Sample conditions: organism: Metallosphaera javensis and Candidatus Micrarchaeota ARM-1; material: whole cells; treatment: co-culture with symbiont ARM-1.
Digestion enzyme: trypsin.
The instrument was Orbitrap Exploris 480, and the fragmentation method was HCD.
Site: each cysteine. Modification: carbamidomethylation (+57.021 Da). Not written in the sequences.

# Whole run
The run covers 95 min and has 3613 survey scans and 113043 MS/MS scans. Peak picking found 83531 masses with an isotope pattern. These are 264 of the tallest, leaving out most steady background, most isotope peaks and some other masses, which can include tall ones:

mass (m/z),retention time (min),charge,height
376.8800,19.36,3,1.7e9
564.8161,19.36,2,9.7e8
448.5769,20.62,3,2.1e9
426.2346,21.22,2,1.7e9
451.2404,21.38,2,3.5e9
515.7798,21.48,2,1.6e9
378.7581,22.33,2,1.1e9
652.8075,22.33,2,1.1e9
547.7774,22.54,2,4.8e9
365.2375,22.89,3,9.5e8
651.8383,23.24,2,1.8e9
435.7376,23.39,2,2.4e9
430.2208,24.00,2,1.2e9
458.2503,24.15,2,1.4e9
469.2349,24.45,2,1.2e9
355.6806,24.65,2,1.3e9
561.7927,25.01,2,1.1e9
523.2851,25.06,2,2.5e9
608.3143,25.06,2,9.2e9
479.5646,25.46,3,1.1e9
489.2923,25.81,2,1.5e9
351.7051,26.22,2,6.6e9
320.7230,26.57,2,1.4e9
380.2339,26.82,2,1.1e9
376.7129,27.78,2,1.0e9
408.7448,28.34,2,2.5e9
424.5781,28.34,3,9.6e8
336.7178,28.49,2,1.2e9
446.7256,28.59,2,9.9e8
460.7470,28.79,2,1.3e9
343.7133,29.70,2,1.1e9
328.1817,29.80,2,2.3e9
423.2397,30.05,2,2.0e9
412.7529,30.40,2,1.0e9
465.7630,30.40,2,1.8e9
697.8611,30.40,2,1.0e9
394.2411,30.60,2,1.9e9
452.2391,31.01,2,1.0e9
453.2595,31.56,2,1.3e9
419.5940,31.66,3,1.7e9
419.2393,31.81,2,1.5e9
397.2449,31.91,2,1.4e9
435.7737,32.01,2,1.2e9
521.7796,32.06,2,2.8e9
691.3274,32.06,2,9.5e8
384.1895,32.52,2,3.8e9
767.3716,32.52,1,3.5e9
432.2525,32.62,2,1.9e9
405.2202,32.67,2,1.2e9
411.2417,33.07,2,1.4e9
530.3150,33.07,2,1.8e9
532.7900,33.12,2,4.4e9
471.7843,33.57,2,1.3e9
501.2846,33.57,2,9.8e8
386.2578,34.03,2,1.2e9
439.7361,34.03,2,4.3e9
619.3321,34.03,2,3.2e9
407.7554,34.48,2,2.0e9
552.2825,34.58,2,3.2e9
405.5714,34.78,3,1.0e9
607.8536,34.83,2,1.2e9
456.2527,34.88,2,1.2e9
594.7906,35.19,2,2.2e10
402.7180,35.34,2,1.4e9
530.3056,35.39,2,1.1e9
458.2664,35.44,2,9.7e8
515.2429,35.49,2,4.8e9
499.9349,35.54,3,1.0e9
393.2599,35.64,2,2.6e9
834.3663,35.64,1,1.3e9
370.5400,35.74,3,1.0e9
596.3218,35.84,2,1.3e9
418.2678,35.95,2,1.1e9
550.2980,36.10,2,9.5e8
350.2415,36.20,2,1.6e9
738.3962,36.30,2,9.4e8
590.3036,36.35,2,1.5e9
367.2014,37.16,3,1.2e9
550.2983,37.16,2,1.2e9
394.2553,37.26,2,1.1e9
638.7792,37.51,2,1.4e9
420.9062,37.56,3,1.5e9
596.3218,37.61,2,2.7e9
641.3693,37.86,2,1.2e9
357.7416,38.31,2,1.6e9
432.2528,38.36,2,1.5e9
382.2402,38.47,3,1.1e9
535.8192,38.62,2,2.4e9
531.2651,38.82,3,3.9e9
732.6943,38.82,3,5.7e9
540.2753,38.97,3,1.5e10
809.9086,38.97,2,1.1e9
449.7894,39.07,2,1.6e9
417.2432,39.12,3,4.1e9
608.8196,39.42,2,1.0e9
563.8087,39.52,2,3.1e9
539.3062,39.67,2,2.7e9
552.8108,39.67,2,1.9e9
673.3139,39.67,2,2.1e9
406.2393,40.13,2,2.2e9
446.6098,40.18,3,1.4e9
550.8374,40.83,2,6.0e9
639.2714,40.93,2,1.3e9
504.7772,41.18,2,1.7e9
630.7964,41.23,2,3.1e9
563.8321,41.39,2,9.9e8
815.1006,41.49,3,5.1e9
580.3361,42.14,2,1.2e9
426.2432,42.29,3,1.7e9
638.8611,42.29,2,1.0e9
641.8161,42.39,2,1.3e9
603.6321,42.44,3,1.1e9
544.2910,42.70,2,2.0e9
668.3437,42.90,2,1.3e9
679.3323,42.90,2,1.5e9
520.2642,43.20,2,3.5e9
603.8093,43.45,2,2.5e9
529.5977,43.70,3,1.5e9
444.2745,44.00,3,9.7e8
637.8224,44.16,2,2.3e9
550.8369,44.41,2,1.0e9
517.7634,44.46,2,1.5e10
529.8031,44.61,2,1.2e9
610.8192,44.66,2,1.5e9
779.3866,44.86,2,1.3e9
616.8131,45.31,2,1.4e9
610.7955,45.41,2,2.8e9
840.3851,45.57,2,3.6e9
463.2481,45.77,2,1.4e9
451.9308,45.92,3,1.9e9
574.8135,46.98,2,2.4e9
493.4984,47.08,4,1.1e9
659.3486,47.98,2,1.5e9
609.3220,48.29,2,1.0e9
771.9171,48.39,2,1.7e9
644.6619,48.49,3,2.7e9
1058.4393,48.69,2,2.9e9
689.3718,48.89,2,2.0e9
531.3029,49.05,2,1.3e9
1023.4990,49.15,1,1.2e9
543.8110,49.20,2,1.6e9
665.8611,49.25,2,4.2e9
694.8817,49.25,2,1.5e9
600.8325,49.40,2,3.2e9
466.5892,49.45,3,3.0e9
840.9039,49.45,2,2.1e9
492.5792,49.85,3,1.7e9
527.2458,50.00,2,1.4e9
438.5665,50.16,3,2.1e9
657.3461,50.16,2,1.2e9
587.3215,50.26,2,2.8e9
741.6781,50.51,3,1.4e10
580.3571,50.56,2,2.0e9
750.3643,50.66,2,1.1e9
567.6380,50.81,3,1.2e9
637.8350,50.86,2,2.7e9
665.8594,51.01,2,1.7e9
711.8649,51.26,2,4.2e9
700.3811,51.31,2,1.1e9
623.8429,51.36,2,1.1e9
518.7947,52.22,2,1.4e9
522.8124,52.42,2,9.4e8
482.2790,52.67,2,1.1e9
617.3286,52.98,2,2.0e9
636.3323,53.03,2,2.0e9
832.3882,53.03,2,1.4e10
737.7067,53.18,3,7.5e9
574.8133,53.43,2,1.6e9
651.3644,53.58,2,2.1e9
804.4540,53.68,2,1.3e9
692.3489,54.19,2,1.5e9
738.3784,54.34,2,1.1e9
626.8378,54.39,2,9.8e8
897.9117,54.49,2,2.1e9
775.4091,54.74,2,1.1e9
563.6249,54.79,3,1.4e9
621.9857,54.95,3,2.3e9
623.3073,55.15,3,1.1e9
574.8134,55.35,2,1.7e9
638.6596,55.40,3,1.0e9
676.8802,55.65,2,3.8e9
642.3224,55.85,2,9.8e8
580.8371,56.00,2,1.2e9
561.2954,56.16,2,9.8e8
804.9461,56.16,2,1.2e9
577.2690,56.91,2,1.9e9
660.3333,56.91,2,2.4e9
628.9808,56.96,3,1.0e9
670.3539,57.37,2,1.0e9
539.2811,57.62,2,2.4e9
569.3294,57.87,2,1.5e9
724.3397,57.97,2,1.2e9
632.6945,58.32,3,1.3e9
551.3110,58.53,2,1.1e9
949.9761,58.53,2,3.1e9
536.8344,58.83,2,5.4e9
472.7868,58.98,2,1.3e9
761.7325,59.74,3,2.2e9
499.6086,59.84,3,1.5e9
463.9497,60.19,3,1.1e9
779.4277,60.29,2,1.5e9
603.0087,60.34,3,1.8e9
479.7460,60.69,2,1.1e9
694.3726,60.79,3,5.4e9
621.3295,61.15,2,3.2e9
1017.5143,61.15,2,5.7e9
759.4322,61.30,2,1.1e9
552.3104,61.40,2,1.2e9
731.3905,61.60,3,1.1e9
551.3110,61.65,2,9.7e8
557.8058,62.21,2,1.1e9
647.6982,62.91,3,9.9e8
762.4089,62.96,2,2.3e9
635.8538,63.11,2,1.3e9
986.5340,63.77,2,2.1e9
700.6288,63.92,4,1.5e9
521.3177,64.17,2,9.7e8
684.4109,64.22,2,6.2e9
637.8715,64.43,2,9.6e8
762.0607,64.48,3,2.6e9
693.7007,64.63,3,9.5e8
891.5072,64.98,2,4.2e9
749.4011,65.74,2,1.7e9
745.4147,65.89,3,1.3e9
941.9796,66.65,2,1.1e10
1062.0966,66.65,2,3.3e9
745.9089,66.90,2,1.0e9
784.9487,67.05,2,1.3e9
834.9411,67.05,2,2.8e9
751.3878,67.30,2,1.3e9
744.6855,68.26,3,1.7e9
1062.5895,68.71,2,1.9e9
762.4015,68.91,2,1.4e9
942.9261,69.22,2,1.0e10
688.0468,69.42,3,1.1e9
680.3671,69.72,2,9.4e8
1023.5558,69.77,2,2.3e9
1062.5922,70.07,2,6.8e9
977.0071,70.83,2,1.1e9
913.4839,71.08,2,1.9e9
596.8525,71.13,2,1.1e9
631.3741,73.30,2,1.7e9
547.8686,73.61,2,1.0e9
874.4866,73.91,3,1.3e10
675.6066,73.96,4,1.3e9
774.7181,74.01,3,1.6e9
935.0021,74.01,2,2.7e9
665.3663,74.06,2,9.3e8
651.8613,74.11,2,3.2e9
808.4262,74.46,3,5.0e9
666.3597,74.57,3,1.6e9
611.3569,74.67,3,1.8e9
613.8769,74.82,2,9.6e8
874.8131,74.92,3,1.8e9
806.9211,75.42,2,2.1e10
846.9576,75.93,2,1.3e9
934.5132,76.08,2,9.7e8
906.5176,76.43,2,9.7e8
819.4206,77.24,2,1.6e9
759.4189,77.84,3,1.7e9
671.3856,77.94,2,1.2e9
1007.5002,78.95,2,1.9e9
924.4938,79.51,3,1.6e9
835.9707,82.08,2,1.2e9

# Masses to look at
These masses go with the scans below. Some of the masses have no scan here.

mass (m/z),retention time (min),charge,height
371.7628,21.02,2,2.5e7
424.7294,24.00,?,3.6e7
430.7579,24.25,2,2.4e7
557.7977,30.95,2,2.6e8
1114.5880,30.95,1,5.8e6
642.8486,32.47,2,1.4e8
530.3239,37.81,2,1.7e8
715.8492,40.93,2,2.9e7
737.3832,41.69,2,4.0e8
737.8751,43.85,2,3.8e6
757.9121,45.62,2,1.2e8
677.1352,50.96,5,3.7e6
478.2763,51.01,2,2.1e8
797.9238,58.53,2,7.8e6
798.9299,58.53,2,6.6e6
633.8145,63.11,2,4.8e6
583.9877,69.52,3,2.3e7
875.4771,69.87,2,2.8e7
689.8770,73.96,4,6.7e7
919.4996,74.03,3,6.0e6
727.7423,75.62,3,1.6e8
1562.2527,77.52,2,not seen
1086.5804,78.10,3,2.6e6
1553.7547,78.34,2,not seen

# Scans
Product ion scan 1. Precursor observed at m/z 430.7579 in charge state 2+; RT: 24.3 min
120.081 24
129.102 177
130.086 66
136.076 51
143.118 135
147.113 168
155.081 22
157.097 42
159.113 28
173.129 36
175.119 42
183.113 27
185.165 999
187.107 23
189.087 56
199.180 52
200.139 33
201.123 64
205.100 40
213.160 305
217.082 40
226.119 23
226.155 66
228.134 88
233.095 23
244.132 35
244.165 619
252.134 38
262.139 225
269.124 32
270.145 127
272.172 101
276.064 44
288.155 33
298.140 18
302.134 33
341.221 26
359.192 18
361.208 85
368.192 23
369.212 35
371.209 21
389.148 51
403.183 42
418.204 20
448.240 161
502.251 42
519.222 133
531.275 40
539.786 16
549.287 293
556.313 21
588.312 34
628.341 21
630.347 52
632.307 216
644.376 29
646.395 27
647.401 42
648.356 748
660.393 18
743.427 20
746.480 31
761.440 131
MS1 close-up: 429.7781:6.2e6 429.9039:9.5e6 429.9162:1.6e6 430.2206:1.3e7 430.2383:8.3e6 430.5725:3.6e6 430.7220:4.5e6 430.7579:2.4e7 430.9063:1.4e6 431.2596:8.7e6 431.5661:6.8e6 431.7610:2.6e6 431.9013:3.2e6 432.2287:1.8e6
Annotated peaks: y1-H2O = 129.102 | y1-NH3 = 130.086 | y1 = 147.113 | SV-CO internal = 159.113 | VT-CO internal = 173.129 | VT-H2O internal = 183.113 | a2 = 185.165 | SV internal = 187.107 | TS internal = 189.087 | VT internal = 201.123 | b2 = 213.160 | y2-H2O = 244.132 | y2 = 262.139 | VTS-H2O internal = 270.145 | VTS internal = 288.155 | SVD internal = 302.134 | y3 = 361.208 | TSVD internal = 403.183 | y4 = 448.240 | y5-H2O = 531.275 | y5 = 549.287 | y6-H2O = 630.347 | y6 = 648.356 | y7-H2O = 743.427 | y7 = 761.440
Hits:
* VIVTSVDK - 99%

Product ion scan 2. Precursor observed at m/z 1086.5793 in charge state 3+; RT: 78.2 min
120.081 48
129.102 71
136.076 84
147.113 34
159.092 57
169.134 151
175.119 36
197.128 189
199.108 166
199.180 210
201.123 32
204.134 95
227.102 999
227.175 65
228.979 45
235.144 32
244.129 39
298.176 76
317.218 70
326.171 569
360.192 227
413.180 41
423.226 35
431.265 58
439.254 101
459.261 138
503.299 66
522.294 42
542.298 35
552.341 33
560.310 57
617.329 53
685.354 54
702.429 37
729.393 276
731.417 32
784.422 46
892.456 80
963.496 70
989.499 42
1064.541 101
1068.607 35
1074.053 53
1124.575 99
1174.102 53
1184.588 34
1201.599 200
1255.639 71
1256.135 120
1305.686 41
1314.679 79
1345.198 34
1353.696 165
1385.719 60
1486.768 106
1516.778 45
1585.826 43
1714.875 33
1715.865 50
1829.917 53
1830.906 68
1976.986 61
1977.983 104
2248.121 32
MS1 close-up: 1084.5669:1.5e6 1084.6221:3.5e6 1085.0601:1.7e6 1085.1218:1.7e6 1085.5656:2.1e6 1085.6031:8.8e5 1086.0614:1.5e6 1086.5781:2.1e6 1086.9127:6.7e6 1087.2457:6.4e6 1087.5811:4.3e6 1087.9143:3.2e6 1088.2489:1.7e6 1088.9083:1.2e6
Annotated peaks: Imm-F = 120.081 | y1-H2O = 129.102 | Imm-Y = 136.076 | y1 = 147.113 | Imm-W = 159.092 | a2 = 199.180 | y2 = 204.134 | b2 = 227.175 | y3 = 317.218 | PEV internal = 326.171 | PVY internal = 360.192 | PEW internal = 413.180 | PEVP internal = 423.226 | IPEV internal = 439.254 | VPVY internal = 459.261 | y4 = 503.299 | PEVPV internal = 522.294 | b5 = 552.341 | PVYVT internal = 560.310 | PVYVTG internal = 617.329 | PEVPVY internal = 685.354 | y6 = 729.393 | y14-H2O++ = 784.422 | y7 = 892.456 | y8 = 963.496 | y9 = 1064.541 | y19++ = 1074.053 | y20++ = 1124.575 | y21++ = 1174.102 | y10-NH3 = 1184.588 | y10 = 1201.599 | y22++ = 1255.639 | y22++ iso1 = 1256.135 | y11 = 1314.679 | y24-NH3++ = 1345.198 | y24++ = 1353.696 | y12 = 1385.719 | y13 = 1486.768 | y14 = 1585.826 | y15 = 1714.875 | y15 iso1 = 1715.865 | y16 = 1829.917 | y16 iso1 = 1830.906 | y17 = 1976.986 | y17 iso1 = 1977.983 | y20 = 2248.121
Hits:
* LIPEVPVYVTGLFDEVTAIHTAYPEWLGK - 99%

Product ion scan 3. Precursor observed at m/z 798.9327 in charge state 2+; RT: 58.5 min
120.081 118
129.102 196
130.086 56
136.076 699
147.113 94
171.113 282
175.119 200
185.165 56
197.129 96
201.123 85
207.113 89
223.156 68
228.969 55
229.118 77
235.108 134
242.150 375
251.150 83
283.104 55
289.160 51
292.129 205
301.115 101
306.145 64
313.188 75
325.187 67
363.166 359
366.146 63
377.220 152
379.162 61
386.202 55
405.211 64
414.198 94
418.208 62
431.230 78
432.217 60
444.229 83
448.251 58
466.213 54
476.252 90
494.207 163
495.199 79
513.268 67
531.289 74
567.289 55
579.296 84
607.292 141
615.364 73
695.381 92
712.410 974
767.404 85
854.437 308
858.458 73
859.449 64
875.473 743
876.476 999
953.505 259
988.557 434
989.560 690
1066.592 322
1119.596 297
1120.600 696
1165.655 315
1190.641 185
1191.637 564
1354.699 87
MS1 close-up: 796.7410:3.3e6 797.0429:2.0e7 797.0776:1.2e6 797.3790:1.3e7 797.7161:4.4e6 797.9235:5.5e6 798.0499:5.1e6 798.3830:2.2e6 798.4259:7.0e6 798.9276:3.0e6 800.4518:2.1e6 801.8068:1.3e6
Annotated peaks: Imm-Y = 136.076 | b2 = 171.113 | y1 = 175.119 | b3 = 242.150 | y2 = 289.160 | GAY internal = 292.129 | AYA internal = 306.145 | VVN internal = 313.188 | PGAV internal = 325.187 | GAYA internal = 363.166 | YAM internal = 366.146 | a4 = 377.220 | b4 = 405.211 | IYPG internal = 431.230 | b5 = 476.252 | a6 = 579.296 | b6 = 607.292 | y7-NH3 = 695.381 | y7 = 712.410 | y8 = 875.473 | y8 iso1 = 876.476 | y9 = 988.557 | y9 iso1 = 989.560 | y10 = 1119.596 | y10 iso1 = 1120.600 | y11 = 1190.641 | y11 iso1 = 1191.637
Hits:
* IGAYAMIYPGAVVNR picked at isotope +2 - 90%

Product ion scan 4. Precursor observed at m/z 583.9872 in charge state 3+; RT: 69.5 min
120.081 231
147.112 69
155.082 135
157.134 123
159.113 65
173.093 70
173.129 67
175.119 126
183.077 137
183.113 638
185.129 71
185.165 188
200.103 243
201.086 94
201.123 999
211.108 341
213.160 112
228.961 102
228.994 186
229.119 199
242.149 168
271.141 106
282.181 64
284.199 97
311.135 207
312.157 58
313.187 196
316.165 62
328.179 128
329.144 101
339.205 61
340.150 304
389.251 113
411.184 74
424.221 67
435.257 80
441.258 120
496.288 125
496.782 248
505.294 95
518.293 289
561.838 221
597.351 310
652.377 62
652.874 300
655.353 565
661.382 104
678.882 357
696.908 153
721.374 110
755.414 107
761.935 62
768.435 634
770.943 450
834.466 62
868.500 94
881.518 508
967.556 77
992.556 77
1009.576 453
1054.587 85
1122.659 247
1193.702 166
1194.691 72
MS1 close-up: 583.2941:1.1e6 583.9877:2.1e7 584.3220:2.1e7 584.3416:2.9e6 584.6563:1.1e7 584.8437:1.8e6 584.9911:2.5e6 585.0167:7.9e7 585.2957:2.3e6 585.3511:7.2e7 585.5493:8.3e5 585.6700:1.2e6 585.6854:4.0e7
Annotated peaks: AL-CO internal = 157.134 | EA-CO internal = 173.093 | y1 = 175.119 | EA-H2O internal = 183.077 | AL internal = 185.129 | AQ internal = 200.103 | EA internal = 201.086 | a2 = 201.123 | b2-H2O = 211.108 | b2 = 229.119 | LQ internal = 242.149 | AQA internal = 271.141 | EAQ-H2O internal = 311.135 | QAL internal = 313.187 | y5++ = 328.179 | EAQ internal = 329.144 | b3-H2O = 340.150 | y3 = 389.251 | b4-H2O = 411.184 | y7++ = 441.258 | y8-H2O++ = 496.288 | y8-NH3++ = 496.782 | y8++ = 505.294 | y4 = 518.293 | y9++ = 561.838 | y10++ = 597.351 | y11-H2O++ = 652.377 | y11-NH3++ = 652.874 | y5 = 655.353 | y11++ = 661.382 | y12++ = 696.908 | y6 = 768.435 | y7 = 881.518 | y8-NH3 = 992.556 | y8 = 1009.576 | y9 = 1122.659 | y10 = 1193.702
Hits:
* EVEAQALQIIHELTR - 99%

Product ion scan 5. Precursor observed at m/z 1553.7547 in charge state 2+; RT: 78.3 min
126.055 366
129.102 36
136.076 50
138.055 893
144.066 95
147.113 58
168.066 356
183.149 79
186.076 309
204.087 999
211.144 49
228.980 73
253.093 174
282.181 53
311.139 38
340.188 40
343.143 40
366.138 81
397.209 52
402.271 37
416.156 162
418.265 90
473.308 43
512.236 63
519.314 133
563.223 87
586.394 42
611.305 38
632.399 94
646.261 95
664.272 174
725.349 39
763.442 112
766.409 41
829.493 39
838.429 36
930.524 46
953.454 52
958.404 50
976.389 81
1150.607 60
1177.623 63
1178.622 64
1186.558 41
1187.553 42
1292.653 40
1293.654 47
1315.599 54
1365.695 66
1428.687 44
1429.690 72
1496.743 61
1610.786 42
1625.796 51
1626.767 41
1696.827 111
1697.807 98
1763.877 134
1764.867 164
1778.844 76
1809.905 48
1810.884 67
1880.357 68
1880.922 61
Annotated peaks: y1-H2O = 129.102 | Imm-Y = 136.076 | y1 = 147.113 | b3 = 343.143 | y4 = 402.271 | y5 = 473.308 | y6 = 586.394 | y10 = 930.524 | y12 = 1150.607 | y14 = 1365.695 | y15 = 1496.743 | b15 = 1610.786 | y16 = 1625.796 | y17 = 1696.827 | y18 = 1809.905
Hits:
* NMPLADDVNLDVIAEMTNGYTGADIAALAK - 90%

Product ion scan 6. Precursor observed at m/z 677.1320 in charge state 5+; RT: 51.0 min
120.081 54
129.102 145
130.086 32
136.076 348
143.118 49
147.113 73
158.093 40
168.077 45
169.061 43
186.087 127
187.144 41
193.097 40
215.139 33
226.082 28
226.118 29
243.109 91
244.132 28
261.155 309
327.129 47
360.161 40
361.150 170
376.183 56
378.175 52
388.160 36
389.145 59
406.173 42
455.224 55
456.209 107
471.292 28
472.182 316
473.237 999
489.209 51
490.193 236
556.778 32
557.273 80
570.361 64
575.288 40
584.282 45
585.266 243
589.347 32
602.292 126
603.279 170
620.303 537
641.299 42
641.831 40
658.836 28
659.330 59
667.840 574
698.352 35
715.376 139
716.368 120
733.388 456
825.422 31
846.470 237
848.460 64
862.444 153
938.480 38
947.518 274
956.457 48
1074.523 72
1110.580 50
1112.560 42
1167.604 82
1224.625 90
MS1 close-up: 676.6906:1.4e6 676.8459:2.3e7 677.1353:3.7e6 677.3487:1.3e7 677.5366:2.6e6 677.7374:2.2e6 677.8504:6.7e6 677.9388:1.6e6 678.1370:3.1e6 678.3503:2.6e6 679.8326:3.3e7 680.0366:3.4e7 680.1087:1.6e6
Annotated peaks: y1-H2O = 129.102 | y1-NH3 = 130.086 | Imm-Y = 136.076 | y1 = 147.113 | b5 = 471.292 | y11++ = 556.778 | b6 = 570.361 | y5 = 584.282 | y6 = 641.299 | y13++ = 641.831 | y8 = 825.422 | b8 = 848.460 | b9 = 947.518 | y9 = 956.457 | y11 = 1112.560
Hits:
* AK[Methyl]GSLVYDVDGKEYIDM[Oxidation]NAGIGVMALGHGNEK - 35%
* none of these - 65%

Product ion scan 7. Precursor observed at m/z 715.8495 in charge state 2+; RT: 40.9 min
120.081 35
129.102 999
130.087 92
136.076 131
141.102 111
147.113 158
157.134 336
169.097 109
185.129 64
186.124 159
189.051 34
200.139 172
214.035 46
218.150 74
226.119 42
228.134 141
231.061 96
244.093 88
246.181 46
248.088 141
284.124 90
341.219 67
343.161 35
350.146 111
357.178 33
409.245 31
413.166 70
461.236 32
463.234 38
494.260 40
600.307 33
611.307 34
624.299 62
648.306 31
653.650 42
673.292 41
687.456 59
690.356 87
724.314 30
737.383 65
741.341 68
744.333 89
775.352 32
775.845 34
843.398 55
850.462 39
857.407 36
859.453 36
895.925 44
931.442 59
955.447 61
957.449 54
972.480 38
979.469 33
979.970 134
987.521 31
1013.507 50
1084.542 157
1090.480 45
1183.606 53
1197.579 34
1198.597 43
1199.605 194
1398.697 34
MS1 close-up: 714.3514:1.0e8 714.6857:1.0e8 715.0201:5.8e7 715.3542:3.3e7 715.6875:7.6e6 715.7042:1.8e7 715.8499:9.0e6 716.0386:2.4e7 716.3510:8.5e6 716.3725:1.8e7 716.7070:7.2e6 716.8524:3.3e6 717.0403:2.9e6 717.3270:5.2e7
Annotated peaks: a2 = 200.139 | b2 = 228.134 | y2-NH3 = 231.061 | y2 = 248.088 | b3 = 341.219 | b6 = 690.356 | y7-NH3 = 724.314 | y7 = 741.341 | b9 = 1013.507 | b10 = 1084.542 | y10 = 1090.480 | b11 = 1183.606
Hits:
* NLLPHDPPEAVND - 99%

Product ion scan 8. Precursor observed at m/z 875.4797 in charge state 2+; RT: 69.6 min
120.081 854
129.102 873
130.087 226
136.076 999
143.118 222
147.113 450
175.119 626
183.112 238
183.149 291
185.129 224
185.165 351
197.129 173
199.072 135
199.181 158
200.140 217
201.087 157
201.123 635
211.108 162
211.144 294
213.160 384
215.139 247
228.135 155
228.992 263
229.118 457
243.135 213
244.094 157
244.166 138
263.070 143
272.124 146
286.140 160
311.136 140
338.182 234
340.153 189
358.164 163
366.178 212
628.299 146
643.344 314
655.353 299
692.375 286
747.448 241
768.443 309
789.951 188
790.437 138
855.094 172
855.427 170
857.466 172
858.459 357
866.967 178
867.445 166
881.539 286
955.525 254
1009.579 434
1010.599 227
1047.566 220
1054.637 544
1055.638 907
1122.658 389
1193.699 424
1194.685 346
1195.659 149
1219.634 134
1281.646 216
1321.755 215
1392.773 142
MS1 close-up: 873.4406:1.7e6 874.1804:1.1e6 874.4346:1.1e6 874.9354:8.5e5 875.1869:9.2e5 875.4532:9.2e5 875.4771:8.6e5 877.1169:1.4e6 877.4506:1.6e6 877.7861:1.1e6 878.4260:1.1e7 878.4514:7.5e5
The same neutral mass as scan 4, in a different charge state and at about the same time. The peaks in common include scan 4's b2, y1, y5, y6, y8, y9 and y10.
Annotated peaks: y1 = 175.119 | a2 = 201.123 | b2-H2O = 211.108 | b2 = 229.118 | b3-H2O = 340.153 | b3 = 358.164 | b6 = 628.299 | y5 = 655.353 | y6 = 768.443 | precursor-NH3++ = 866.967 | y8 = 1009.579 | y9 = 1122.658 | y10 = 1193.699 | y11 = 1321.755 | y12 = 1392.773
Hits:
* EVEAQALQIIHELTR - 99%

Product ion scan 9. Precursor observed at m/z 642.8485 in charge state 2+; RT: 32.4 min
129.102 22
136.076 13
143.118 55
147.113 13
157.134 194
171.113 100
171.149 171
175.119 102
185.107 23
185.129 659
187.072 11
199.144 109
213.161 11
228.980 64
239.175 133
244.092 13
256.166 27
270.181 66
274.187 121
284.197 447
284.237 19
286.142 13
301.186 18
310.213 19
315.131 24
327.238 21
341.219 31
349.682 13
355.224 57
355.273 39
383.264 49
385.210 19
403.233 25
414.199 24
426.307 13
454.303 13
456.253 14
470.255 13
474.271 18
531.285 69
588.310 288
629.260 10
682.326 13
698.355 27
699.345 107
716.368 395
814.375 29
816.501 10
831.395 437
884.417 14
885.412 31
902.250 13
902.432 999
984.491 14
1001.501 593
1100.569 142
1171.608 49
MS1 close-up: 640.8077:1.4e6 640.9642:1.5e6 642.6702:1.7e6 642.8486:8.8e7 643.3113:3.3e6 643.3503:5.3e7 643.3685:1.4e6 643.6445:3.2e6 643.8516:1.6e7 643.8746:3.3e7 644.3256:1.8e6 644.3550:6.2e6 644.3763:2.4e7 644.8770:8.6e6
Annotated peaks: AV-CO internal = 143.118 | a2 = 157.134 | AV internal = 171.113 | VV-CO internal = 171.149 | y1 = 175.119 | b2 = 185.129 | AD internal = 187.072 | VV internal = 199.144 | DQ internal = 244.092 | AVV internal = 270.181 | y2 = 274.187 | b3 = 284.197 | y6-NH3++ = 286.142 | ADQ internal = 315.131 | AVVA internal = 341.219 | y7-H2O++ = 349.682 | a4 = 355.273 | b4 = 383.264 | VVAD internal = 385.210 | y3 = 403.233 | VADQ internal = 414.199 | a5 = 426.307 | b5 = 454.303 | y4-H2O = 456.253 | y4 = 474.271 | y5 = 531.285 | y6 = 588.310 | y7-H2O = 698.355 | y7-NH3 = 699.345 | y7 = 716.368 | y8-NH3 = 814.375 | y8 = 831.395 | y9-H2O = 884.417 | y9-NH3 = 885.412 | y9 = 902.432 | y10 = 1001.501 | y11 = 1100.569 | y12 = 1171.608
Hits:
* LAVVADQGGAEVR - 99%

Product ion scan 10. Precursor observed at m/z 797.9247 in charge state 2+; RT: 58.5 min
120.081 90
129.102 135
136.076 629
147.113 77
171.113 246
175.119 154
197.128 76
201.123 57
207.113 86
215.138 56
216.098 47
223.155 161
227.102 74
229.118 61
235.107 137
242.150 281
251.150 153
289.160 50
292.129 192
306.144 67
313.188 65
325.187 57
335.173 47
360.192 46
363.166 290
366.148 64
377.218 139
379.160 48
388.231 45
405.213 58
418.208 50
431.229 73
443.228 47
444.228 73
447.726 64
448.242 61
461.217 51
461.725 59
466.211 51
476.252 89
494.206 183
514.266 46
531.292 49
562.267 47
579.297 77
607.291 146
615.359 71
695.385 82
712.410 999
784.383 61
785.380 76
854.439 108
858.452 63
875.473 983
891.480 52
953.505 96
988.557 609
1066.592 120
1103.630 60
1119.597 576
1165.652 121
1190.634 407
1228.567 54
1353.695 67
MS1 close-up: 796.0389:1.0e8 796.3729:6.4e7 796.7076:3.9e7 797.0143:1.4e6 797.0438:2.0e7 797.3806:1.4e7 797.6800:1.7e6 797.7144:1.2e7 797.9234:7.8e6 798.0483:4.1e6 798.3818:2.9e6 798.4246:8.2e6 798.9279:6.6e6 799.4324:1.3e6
Annotated peaks: Imm-Y = 136.076 | b2 = 171.113 | y1 = 175.119 | AY-CO internal = 207.113 | AY internal = 235.107 | b3 = 242.150 | y2 = 289.160 | GAY internal = 292.129 | AYA internal = 306.144 | VVN internal = 313.188 | PGAV internal = 325.187 | GAYA internal = 363.166 | YAM internal = 366.148 | a4 = 377.218 | y3 = 388.231 | b4 = 405.213 | IYPG internal = 431.229 | b5 = 476.252 | a6 = 579.297 | b6 = 607.291 | y6 = 615.359 | y7-NH3 = 695.385 | y7 = 712.410 | y8-NH3 = 858.452 | y8 = 875.473 | y9 = 988.557 | y10 = 1119.597 | y11 = 1190.634 | y12 = 1353.695
Hits:
* IGAYAMIYPGAVVNR - 99%

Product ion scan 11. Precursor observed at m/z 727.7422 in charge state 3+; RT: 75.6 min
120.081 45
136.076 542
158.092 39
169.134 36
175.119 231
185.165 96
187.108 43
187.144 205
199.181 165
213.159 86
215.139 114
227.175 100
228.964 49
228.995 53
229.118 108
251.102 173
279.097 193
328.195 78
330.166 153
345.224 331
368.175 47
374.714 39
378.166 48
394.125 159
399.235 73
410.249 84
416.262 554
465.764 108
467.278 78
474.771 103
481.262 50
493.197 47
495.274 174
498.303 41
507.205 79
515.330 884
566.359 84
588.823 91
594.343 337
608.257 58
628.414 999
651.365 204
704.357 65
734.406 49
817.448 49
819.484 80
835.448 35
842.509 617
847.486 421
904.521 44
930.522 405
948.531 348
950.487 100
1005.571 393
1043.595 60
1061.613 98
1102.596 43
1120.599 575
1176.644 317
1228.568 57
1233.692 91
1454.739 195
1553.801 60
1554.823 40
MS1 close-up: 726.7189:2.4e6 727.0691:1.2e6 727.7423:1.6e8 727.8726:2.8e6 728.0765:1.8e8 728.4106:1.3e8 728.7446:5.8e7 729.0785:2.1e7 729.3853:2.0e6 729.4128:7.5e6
Annotated peaks: Imm-Y = 136.076 | y1-NH3 = 158.092 | y1 = 175.119 | VL-CO internal = 185.165 | TI-CO internal = 187.144 | a2 = 199.181 | VL internal = 213.159 | TI internal = 215.139 | b2 = 227.175 | ID internal = 229.118 | DY-CO internal = 251.102 | DY internal = 279.097 | y3-NH3 = 328.195 | TID internal = 330.166 | y3 = 345.224 | MHV internal = 368.175 | b7++ = 374.714 | YDV internal = 378.166 | DYD internal = 394.125 | y4-NH3 = 399.235 | y4 = 416.262 | b9-H2O++ = 465.764 | a4 = 467.278 | b9++ = 474.771 | LMHV internal = 481.262 | b4 = 495.274 | y5-NH3 = 498.303 | IDYD internal = 507.205 | y5 = 515.330 | b11++ = 588.823 | b5 = 594.343 | y6 = 628.414 | b6 = 651.365 | y8 = 842.509 | b8 = 847.486 | b9-H2O = 930.522 | b9 = 948.531 | y9 = 1005.571 | b10 = 1061.613 | y10-H2O = 1102.596 | y10 = 1120.599 | b11 = 1176.644 | y11 = 1233.692 | b13 = 1454.739 | b14 = 1553.801
Hits:
* LLMHVGPVTIDYDVLVAGLR - 99%

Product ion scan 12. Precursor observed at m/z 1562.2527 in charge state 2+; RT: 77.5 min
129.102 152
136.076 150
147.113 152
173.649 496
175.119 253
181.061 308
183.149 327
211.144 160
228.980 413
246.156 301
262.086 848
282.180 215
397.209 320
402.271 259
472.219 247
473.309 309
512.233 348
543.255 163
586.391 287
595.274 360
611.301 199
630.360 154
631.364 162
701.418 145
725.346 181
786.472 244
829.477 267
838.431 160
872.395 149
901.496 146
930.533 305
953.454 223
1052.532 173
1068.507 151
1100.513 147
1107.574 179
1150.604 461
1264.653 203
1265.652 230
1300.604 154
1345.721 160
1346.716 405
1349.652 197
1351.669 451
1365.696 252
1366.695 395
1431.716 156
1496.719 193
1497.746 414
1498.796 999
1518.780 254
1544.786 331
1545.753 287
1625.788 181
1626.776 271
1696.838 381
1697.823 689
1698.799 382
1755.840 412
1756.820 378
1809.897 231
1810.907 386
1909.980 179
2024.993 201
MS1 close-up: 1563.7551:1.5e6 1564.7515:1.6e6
Relative to scan 5, this peptide measures about 17.00 Da heavier. Recurring here: scan 5's y1, y4, y5, y6, y10 and y12.
Annotated peaks: y1-H2O = 129.102 | Imm-Y = 136.076 | y1 = 147.113 | b2 = 262.086 | PLA internal = 282.180 | PLAD internal = 397.209 | y4 = 402.271 | b4 = 472.219 | y5 = 473.309 | PLADD internal = 512.233 | b5 = 543.255 | y6 = 586.391 | y7 = 701.418 | y9 = 829.477 | b8 = 872.395 | y10 = 930.533 | y12 = 1150.604 | y13 = 1265.652 | y14-NH3 = 1349.652 | y14 = 1366.695 | y28++ = 1431.716 | y29-NH3++ = 1496.719 | b14 = 1497.746 | b15 = 1626.776 | y17 = 1697.823 | y18 = 1810.907 | y19 = 1909.980 | y20 = 2024.993
Hits:
* NM[Oxidation]PLADDVNLDVIAEMTN[Deamidated]GYTGADIAALAK - 95%

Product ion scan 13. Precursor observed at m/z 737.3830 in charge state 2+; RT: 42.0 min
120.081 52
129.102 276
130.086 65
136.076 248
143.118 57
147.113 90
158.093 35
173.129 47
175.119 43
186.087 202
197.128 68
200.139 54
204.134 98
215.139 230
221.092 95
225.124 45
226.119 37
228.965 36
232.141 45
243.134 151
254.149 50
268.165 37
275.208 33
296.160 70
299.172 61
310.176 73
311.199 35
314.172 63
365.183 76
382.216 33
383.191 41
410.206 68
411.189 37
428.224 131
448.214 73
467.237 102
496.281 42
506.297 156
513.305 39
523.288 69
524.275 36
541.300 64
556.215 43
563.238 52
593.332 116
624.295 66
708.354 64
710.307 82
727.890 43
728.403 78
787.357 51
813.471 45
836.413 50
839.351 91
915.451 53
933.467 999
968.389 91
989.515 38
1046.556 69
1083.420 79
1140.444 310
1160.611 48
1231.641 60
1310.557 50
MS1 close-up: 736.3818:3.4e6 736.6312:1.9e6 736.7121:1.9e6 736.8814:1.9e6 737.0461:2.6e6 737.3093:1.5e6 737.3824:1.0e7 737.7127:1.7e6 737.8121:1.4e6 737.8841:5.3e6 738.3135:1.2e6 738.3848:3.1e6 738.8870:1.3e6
Annotated peaks: y1-H2O = 129.102 | y1-NH3 = 130.086 | Imm-Y = 136.076 | y1 = 147.113 | AN-CO internal = 158.093 | AN internal = 186.087 | PV internal = 197.128 | a2 = 215.139 | b2-H2O = 225.124 | PQ internal = 226.119 | b2 = 243.134 | b3-H2O = 296.160 | LAN internal = 299.172 | y2 = 310.176 | b3 = 314.172 | b4-H2O = 410.206 | b4-NH3 = 411.189 | y8++ = 467.237 | y4 = 506.297 | a5 = 513.305 | b5-H2O = 523.288 | b5-NH3 = 524.275 | b5 = 541.300 | y5 = 593.332 | PQDSPV internal = 624.295 | y6 = 708.354 | y7 = 836.413 | y8-H2O = 915.451 | y8 = 933.467 | y9 = 1046.556 | y10 = 1160.611 | y11 = 1231.641
Hits:
* ELANIPQDSPVYK - 99%
Probable second peptide in the scan: YGIGDEEFDSEGR (2+), giving y1 = 175.119 | b2 = 221.092 | y2 = 232.141 | y4 = 448.214 | y5 = 563.238 | y6 = 710.307 | y7 = 839.351 | y9 = 1083.420 | y10 = 1140.444 | y12 = 1310.557

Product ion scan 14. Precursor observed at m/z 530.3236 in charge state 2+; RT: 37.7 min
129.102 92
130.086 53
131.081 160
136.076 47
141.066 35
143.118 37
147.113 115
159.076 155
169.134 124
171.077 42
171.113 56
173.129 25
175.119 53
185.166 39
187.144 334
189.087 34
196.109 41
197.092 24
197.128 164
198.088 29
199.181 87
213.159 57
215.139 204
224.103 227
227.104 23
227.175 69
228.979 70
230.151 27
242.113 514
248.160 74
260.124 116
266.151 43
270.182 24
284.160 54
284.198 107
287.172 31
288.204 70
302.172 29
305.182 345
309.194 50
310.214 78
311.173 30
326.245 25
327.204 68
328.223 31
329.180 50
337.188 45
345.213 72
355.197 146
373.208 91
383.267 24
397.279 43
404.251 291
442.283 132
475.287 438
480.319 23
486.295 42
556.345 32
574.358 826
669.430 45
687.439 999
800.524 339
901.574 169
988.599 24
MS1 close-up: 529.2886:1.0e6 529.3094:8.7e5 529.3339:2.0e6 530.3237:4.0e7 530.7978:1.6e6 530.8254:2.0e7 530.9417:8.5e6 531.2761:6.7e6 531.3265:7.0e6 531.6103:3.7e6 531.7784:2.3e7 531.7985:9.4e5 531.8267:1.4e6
Annotated peaks: y1-H2O = 129.102 | y1-NH3 = 130.086 | a2 = 131.081 | b2-H2O = 141.066 | VA-CO internal = 143.118 | y1 = 147.113 | b2 = 159.076 | ST-H2O internal = 171.077 | VA internal = 171.113 | IV-CO internal = 185.166 | TL-CO internal = 187.144 | ST internal = 189.087 | TL-H2O internal = 197.128 | LI-CO internal = 199.181 | IV internal = 213.159 | TL internal = 215.139 | LI internal = 227.175 | y2-H2O = 230.151 | b3-H2O = 242.113 | y2 = 248.160 | b3 = 260.124 | VAV internal = 270.182 | STL-H2O internal = 284.160 | IVA internal = 284.198 | y3-H2O = 287.172 | STL internal = 302.172 | y3 = 305.182 | TLI-H2O internal = 310.214 | LIV internal = 326.245 | VAVG internal = 327.204 | TLI internal = 328.223 | AVGT internal = 329.180 | a4 = 345.213 | b4-H2O = 355.197 | b4 = 373.208 | IVAV internal = 383.267 | LIVA internal = 397.279 | y4 = 404.251 | y9-H2O++ = 442.283 | y5 = 475.287 | b5 = 486.295 | y6-H2O = 556.345 | y6 = 574.358 | y7-H2O = 669.430 | y7 = 687.439 | y8 = 800.524 | y9 = 901.574 | y10 = 988.599
Hits:
* ASTLIVAVGTK - 99%

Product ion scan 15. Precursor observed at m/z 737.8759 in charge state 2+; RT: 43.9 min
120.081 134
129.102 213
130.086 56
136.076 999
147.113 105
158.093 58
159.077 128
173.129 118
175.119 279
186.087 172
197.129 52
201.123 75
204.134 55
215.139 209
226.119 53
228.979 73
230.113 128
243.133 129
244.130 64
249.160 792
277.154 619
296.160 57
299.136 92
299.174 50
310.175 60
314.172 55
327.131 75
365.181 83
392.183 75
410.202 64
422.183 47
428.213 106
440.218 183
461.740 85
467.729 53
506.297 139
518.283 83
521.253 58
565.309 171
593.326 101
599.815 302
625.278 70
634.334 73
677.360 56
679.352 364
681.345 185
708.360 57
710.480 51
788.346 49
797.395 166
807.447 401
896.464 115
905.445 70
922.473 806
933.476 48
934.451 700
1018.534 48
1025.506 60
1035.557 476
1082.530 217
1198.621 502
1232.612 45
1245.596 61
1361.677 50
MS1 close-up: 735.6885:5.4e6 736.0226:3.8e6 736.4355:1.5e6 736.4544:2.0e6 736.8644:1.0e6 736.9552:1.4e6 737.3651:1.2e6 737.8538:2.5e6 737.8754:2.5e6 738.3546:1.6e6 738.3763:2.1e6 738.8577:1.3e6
Compared with scan 13, this peptide measures about 0.99 Da heavier. Recurring here: scan 13's b2, b3, y1, y2, y4, y5 and y6. Moved by the same mass, divided by the ion's charge: scan 13's y8 to 934.451, y8++ to 467.729, y11 to 1232.612.
Annotated peaks: y1-H2O = 129.102 | y1-NH3 = 130.086 | Imm-Y = 136.076 | y1 = 147.113 | a2 = 215.139 | b2 = 243.133 | b3-H2O = 296.160 | y2 = 310.175 | b3 = 314.172 | b4-H2O = 410.202 | b4 = 428.213 | y8++ = 467.729 | y4 = 506.297 | y5 = 593.326 | PQ[Deamidated]DSPV internal = 625.278 | y6 = 708.360 | y8 = 934.451 | y11 = 1232.612
Hits:
* ELANIPQ[Deamidated]DSPVYK - 98%

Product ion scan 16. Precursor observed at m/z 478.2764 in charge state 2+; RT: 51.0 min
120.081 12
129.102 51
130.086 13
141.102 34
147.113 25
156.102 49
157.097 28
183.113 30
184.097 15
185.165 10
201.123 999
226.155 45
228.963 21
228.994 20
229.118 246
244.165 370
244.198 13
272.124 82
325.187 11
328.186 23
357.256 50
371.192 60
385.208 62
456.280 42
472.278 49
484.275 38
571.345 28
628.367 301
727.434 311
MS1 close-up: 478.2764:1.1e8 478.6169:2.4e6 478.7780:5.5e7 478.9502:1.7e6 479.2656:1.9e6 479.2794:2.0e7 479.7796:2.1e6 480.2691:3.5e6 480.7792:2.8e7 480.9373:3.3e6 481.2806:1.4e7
Annotated peaks: y1-H2O = 129.102 | y1-NH3 = 130.086 | y1 = 147.113 | VG internal = 157.097 | a2 = 201.123 | y2-H2O = 226.155 | b2 = 229.118 | y2 = 244.165 | GVD internal = 272.124 | b3 = 328.186 | VGVD internal = 371.192 | b4 = 385.208 | a5 = 456.280 | y4 = 472.278 | b5 = 484.275 | y5 = 571.345 | y6 = 628.367 | y7 = 727.434
Hits:
* DIVGVDLPK - 99%

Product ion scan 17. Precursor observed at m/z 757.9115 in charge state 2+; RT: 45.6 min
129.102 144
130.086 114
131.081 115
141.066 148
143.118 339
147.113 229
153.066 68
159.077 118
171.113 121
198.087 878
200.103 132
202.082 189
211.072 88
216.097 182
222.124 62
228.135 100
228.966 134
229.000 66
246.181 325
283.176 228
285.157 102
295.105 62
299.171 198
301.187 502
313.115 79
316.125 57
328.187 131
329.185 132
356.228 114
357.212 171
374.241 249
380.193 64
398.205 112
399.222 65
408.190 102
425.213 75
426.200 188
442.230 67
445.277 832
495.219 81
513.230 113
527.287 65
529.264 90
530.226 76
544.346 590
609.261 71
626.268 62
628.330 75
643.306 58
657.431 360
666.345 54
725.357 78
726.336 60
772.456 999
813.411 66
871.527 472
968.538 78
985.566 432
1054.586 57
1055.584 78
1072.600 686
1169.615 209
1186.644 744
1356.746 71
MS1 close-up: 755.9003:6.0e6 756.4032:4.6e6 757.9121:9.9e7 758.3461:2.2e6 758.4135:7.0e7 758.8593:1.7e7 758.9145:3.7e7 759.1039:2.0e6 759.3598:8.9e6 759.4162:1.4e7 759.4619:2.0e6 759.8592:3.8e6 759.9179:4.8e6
Annotated peaks: y1-H2O = 129.102 | y1-NH3 = 130.086 | a2 = 131.081 | b2-H2O = 141.066 | GL-CO internal = 143.118 | y1 = 147.113 | b2 = 159.077 | GL internal = 171.113 | b3-H2O = 198.087 | AQ internal = 200.103 | NS internal = 202.082 | b3 = 216.097 | LN internal = 228.135 | y2 = 246.181 | GLN internal = 285.157 | VAQ internal = 299.171 | a4 = 301.187 | NSN internal = 316.125 | VDI internal = 328.187 | b4 = 329.185 | y3-H2O = 356.228 | y3-NH3 = 357.212 | y3 = 374.241 | DIVA internal = 399.222 | b5-H2O = 425.213 | b5-NH3 = 426.200 | NVDI internal = 442.230 | y4 = 445.277 | b6-NH3 = 513.230 | y5 = 544.346 | y6 = 657.431 | b8-H2O = 725.357 | b8-NH3 = 726.336 | y7 = 772.456 | y8 = 871.527 | y9-NH3 = 968.538 | y9 = 985.566 | y10-H2O = 1054.586 | y10-NH3 = 1055.584 | y10 = 1072.600 | y11-NH3 = 1169.615 | y11 = 1186.644 | y13 = 1356.746
Hits:
* GTGLNSNVDIVAQVK - 99%

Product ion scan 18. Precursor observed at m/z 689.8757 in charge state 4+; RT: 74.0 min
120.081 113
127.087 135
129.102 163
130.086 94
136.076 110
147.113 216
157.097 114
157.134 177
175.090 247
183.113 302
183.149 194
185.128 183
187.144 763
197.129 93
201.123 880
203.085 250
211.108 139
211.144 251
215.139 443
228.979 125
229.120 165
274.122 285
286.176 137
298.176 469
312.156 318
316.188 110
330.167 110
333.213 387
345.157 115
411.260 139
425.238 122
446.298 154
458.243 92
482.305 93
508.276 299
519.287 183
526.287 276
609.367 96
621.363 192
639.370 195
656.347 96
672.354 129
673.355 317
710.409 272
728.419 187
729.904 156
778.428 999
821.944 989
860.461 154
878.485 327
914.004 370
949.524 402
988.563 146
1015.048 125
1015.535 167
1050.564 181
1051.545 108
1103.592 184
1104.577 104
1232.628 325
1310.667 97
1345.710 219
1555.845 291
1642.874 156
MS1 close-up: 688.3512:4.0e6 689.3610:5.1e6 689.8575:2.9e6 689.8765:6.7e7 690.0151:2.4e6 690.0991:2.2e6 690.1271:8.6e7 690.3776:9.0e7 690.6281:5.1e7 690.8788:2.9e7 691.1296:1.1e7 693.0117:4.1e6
Annotated peaks: y1-H2O = 129.102 | y1-NH3 = 130.086 | Imm-Y = 136.076 | y1 = 147.113 | IA-CO internal = 157.134 | AM-CO internal = 175.090 | PL-CO internal = 183.149 | IA internal = 185.128 | a2 = 201.123 | AM internal = 203.085 | b2-H2O = 211.108 | PL internal = 211.144 | y4-NH3++ = 215.139 | b2 = 229.120 | AMA internal = 274.122 | TIA internal = 286.176 | ISP internal = 298.176 | b3-H2O = 312.156 | y3-NH3 = 316.188 | b3 = 330.167 | y3 = 333.213 | AMAA internal = 345.157 | ISPL internal = 411.260 | b4-H2O = 425.238 | y4 = 446.298 | y13+++ = 519.287 | b5-H2O = 526.287 | y5 = 609.367 | b6-H2O = 639.370 | y11++ = 673.355 | b7-H2O = 710.409 | b7 = 728.419 | y12++ = 729.904 | y13++ = 778.428 | y14++ = 821.944 | y7 = 860.461 | y15++ = 878.485 | y16++ = 914.004 | y17++ = 949.524 | y8 = 988.563 | y18++ = 1015.048 | y19++ = 1050.564 | y9 = 1103.592 | y10 = 1232.628 | y11 = 1345.710 | y13 = 1555.845 | y14 = 1642.874
Hits:
* EVTLTIAMAAISPLIEDKNHYISVK - 99%

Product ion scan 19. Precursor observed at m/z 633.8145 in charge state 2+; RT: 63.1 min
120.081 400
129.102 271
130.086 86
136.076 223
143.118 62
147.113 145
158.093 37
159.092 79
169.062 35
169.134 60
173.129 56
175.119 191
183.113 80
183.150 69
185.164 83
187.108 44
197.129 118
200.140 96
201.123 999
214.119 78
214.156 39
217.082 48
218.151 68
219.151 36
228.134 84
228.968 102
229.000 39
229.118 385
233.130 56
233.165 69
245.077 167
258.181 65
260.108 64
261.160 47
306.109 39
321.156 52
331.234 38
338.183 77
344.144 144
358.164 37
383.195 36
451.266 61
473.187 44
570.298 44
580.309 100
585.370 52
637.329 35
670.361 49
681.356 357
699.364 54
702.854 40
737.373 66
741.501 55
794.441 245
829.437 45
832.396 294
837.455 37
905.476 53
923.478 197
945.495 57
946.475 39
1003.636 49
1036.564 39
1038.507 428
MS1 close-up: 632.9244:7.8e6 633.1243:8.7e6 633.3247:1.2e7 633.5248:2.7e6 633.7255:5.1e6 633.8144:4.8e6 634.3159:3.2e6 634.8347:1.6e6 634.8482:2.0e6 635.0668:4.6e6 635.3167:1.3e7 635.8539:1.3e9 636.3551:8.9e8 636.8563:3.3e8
Annotated peaks: Imm-Y = 136.076 | y1-NH3 = 158.093 | y1 = 175.119 | a2 = 201.123 | DE-CO internal = 217.082 | b2 = 229.118 | DE internal = 245.077 | y2-NH3 = 321.156 | y2 = 338.183 | b3 = 344.144 | y3 = 451.266 | b4 = 473.187 | y4 = 580.309 | y5 = 681.356 | y6 = 794.441 | y7-H2O = 905.476 | y7 = 923.478 | y8 = 1038.507
Hits:
* DLDELTEIYR - 99%

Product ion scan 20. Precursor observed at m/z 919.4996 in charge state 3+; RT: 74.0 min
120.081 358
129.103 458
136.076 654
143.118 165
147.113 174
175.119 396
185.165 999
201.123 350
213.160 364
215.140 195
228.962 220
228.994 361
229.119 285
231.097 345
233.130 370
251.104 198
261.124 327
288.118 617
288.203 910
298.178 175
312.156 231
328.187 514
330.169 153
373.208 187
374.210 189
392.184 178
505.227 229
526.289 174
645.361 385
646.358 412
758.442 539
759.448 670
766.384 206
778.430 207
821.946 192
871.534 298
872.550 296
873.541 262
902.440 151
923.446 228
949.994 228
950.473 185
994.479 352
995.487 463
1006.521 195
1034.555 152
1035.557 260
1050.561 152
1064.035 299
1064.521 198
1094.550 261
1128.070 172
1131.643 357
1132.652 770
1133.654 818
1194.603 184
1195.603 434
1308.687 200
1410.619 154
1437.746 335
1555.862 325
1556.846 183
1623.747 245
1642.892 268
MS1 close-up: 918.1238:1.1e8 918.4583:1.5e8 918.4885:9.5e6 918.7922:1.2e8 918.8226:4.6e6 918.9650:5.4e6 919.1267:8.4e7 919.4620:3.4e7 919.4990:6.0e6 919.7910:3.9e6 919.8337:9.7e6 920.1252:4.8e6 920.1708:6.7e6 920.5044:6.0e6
Same neutral mass as scan 18, in a different charge state and at about the same time. Shared peaks include scan 18's b2, b3, y1, y13, y13++, y14, y14++ and y19++.
Annotated peaks: y1-H2O = 129.103 | Imm-Y = 136.076 | y1 = 147.113 | a2 = 201.123 | y4-NH3++ = 215.140 | b2 = 229.119 | b3-H2O = 312.156 | b3 = 330.169 | b5-H2O = 526.289 | y13++ = 778.430 | y14++ = 821.946 | y18-NH3++ = 1006.521 | y19++ = 1050.561 | y13 = 1555.862 | y14 = 1642.892
Hits:
* EVTLTIAMAAISPLIEDKNHYISVK - 90%

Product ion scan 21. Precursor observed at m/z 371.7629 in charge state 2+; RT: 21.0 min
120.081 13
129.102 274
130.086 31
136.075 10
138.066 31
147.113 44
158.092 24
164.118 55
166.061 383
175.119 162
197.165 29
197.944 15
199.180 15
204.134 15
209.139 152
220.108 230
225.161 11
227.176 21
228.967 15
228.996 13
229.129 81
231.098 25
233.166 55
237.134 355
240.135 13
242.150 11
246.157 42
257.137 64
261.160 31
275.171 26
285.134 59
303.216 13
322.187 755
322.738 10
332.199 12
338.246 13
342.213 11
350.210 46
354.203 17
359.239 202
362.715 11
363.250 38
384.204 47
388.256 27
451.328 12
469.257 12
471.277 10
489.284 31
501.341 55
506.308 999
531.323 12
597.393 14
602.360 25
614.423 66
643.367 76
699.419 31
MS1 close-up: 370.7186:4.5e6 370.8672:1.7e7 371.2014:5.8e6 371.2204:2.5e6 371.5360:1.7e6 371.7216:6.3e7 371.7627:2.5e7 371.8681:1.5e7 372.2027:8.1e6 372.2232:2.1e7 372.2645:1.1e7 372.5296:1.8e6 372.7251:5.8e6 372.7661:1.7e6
Annotated peaks: y1-H2O = 129.102 | y1-NH3 = 130.086 | y1 = 147.113 | y2 = 204.134 | b2-NH3 = 225.161 | y3 = 275.171 | b3-NH3 = 338.246 | precursor-NH3++ = 363.250 | y4 = 388.256 | b4-NH3 = 451.328 | y5 = 501.341 | y6-NH3 = 597.393 | y6 = 614.423
Hits:
* KLLLAGK - 90%

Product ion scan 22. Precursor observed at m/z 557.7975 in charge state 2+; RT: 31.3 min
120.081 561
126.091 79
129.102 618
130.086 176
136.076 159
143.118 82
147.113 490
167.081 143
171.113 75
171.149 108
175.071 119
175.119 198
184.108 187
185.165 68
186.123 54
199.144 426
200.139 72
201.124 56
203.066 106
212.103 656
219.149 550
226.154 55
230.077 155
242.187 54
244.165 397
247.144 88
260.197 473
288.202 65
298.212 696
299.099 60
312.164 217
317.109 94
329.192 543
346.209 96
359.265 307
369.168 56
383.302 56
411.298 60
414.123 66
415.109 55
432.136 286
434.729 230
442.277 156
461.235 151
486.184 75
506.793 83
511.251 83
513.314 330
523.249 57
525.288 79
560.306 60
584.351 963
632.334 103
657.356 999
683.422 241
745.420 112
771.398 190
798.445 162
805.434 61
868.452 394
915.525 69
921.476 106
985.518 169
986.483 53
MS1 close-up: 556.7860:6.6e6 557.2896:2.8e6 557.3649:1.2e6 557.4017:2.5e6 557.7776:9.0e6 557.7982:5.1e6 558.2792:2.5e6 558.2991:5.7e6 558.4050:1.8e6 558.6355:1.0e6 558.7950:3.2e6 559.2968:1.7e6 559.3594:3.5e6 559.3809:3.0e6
Annotated peaks: Imm-F = 120.081 | y1-H2O = 129.102 | y1-NH3 = 130.086 | y1 = 147.113 | a2 = 219.149 | b2 = 247.144 | y3 = 346.209 | y8++ = 434.729 | y4 = 461.235 | PVDAQ internal = 511.251 | PNPVD internal = 523.249 | y5 = 560.306 | y6 = 657.356 | y7 = 771.398 | y8 = 868.452
Hits:
* FVPNPVDAQK - 99%

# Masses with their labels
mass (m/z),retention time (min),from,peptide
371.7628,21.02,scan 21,KLLLAGK
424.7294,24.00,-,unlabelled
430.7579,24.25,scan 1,VIVTSVDK
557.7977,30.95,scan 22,FVPNPVDAQK
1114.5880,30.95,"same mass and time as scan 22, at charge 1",FVPNPVDAQK
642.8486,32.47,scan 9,LAVVADQGGAEVR
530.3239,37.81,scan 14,ASTLIVAVGTK
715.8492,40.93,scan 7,NLLPHDPPEAVND
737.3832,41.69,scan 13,ELANIPQDSPVYK
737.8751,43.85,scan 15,ELANIPQ[Deamidated]DSPVYK
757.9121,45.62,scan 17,GTGLNSNVDIVAQVK
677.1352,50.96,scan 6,AK[Methyl]GSLVYDVDGKEYIDM[Oxidation]NAGIGVMALGHGNEK (only a guess)
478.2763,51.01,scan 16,DIVGVDLPK
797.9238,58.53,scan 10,IGAYAMIYPGAVVNR
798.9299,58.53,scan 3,IGAYAMIYPGAVVNR picked at isotope +2
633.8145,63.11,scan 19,DLDELTEIYR
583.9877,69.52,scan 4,EVEAQALQIIHELTR
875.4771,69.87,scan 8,EVEAQALQIIHELTR
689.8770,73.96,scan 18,EVTLTIAMAAISPLIEDKNHYISVK
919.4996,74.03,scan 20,EVTLTIAMAAISPLIEDKNHYISVK
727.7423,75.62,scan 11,LLMHVGPVTIDYDVLVAGLR
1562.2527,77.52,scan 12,NM[Oxidation]PLADDVNLDVIAEMTN[Deamidated]GYTGADIAALAK
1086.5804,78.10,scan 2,LIPEVPVYVTGLFDEVTAIHTAYPEWLGK
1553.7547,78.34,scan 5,NMPLADDVNLDVIAEMTNGYTGADIAALAK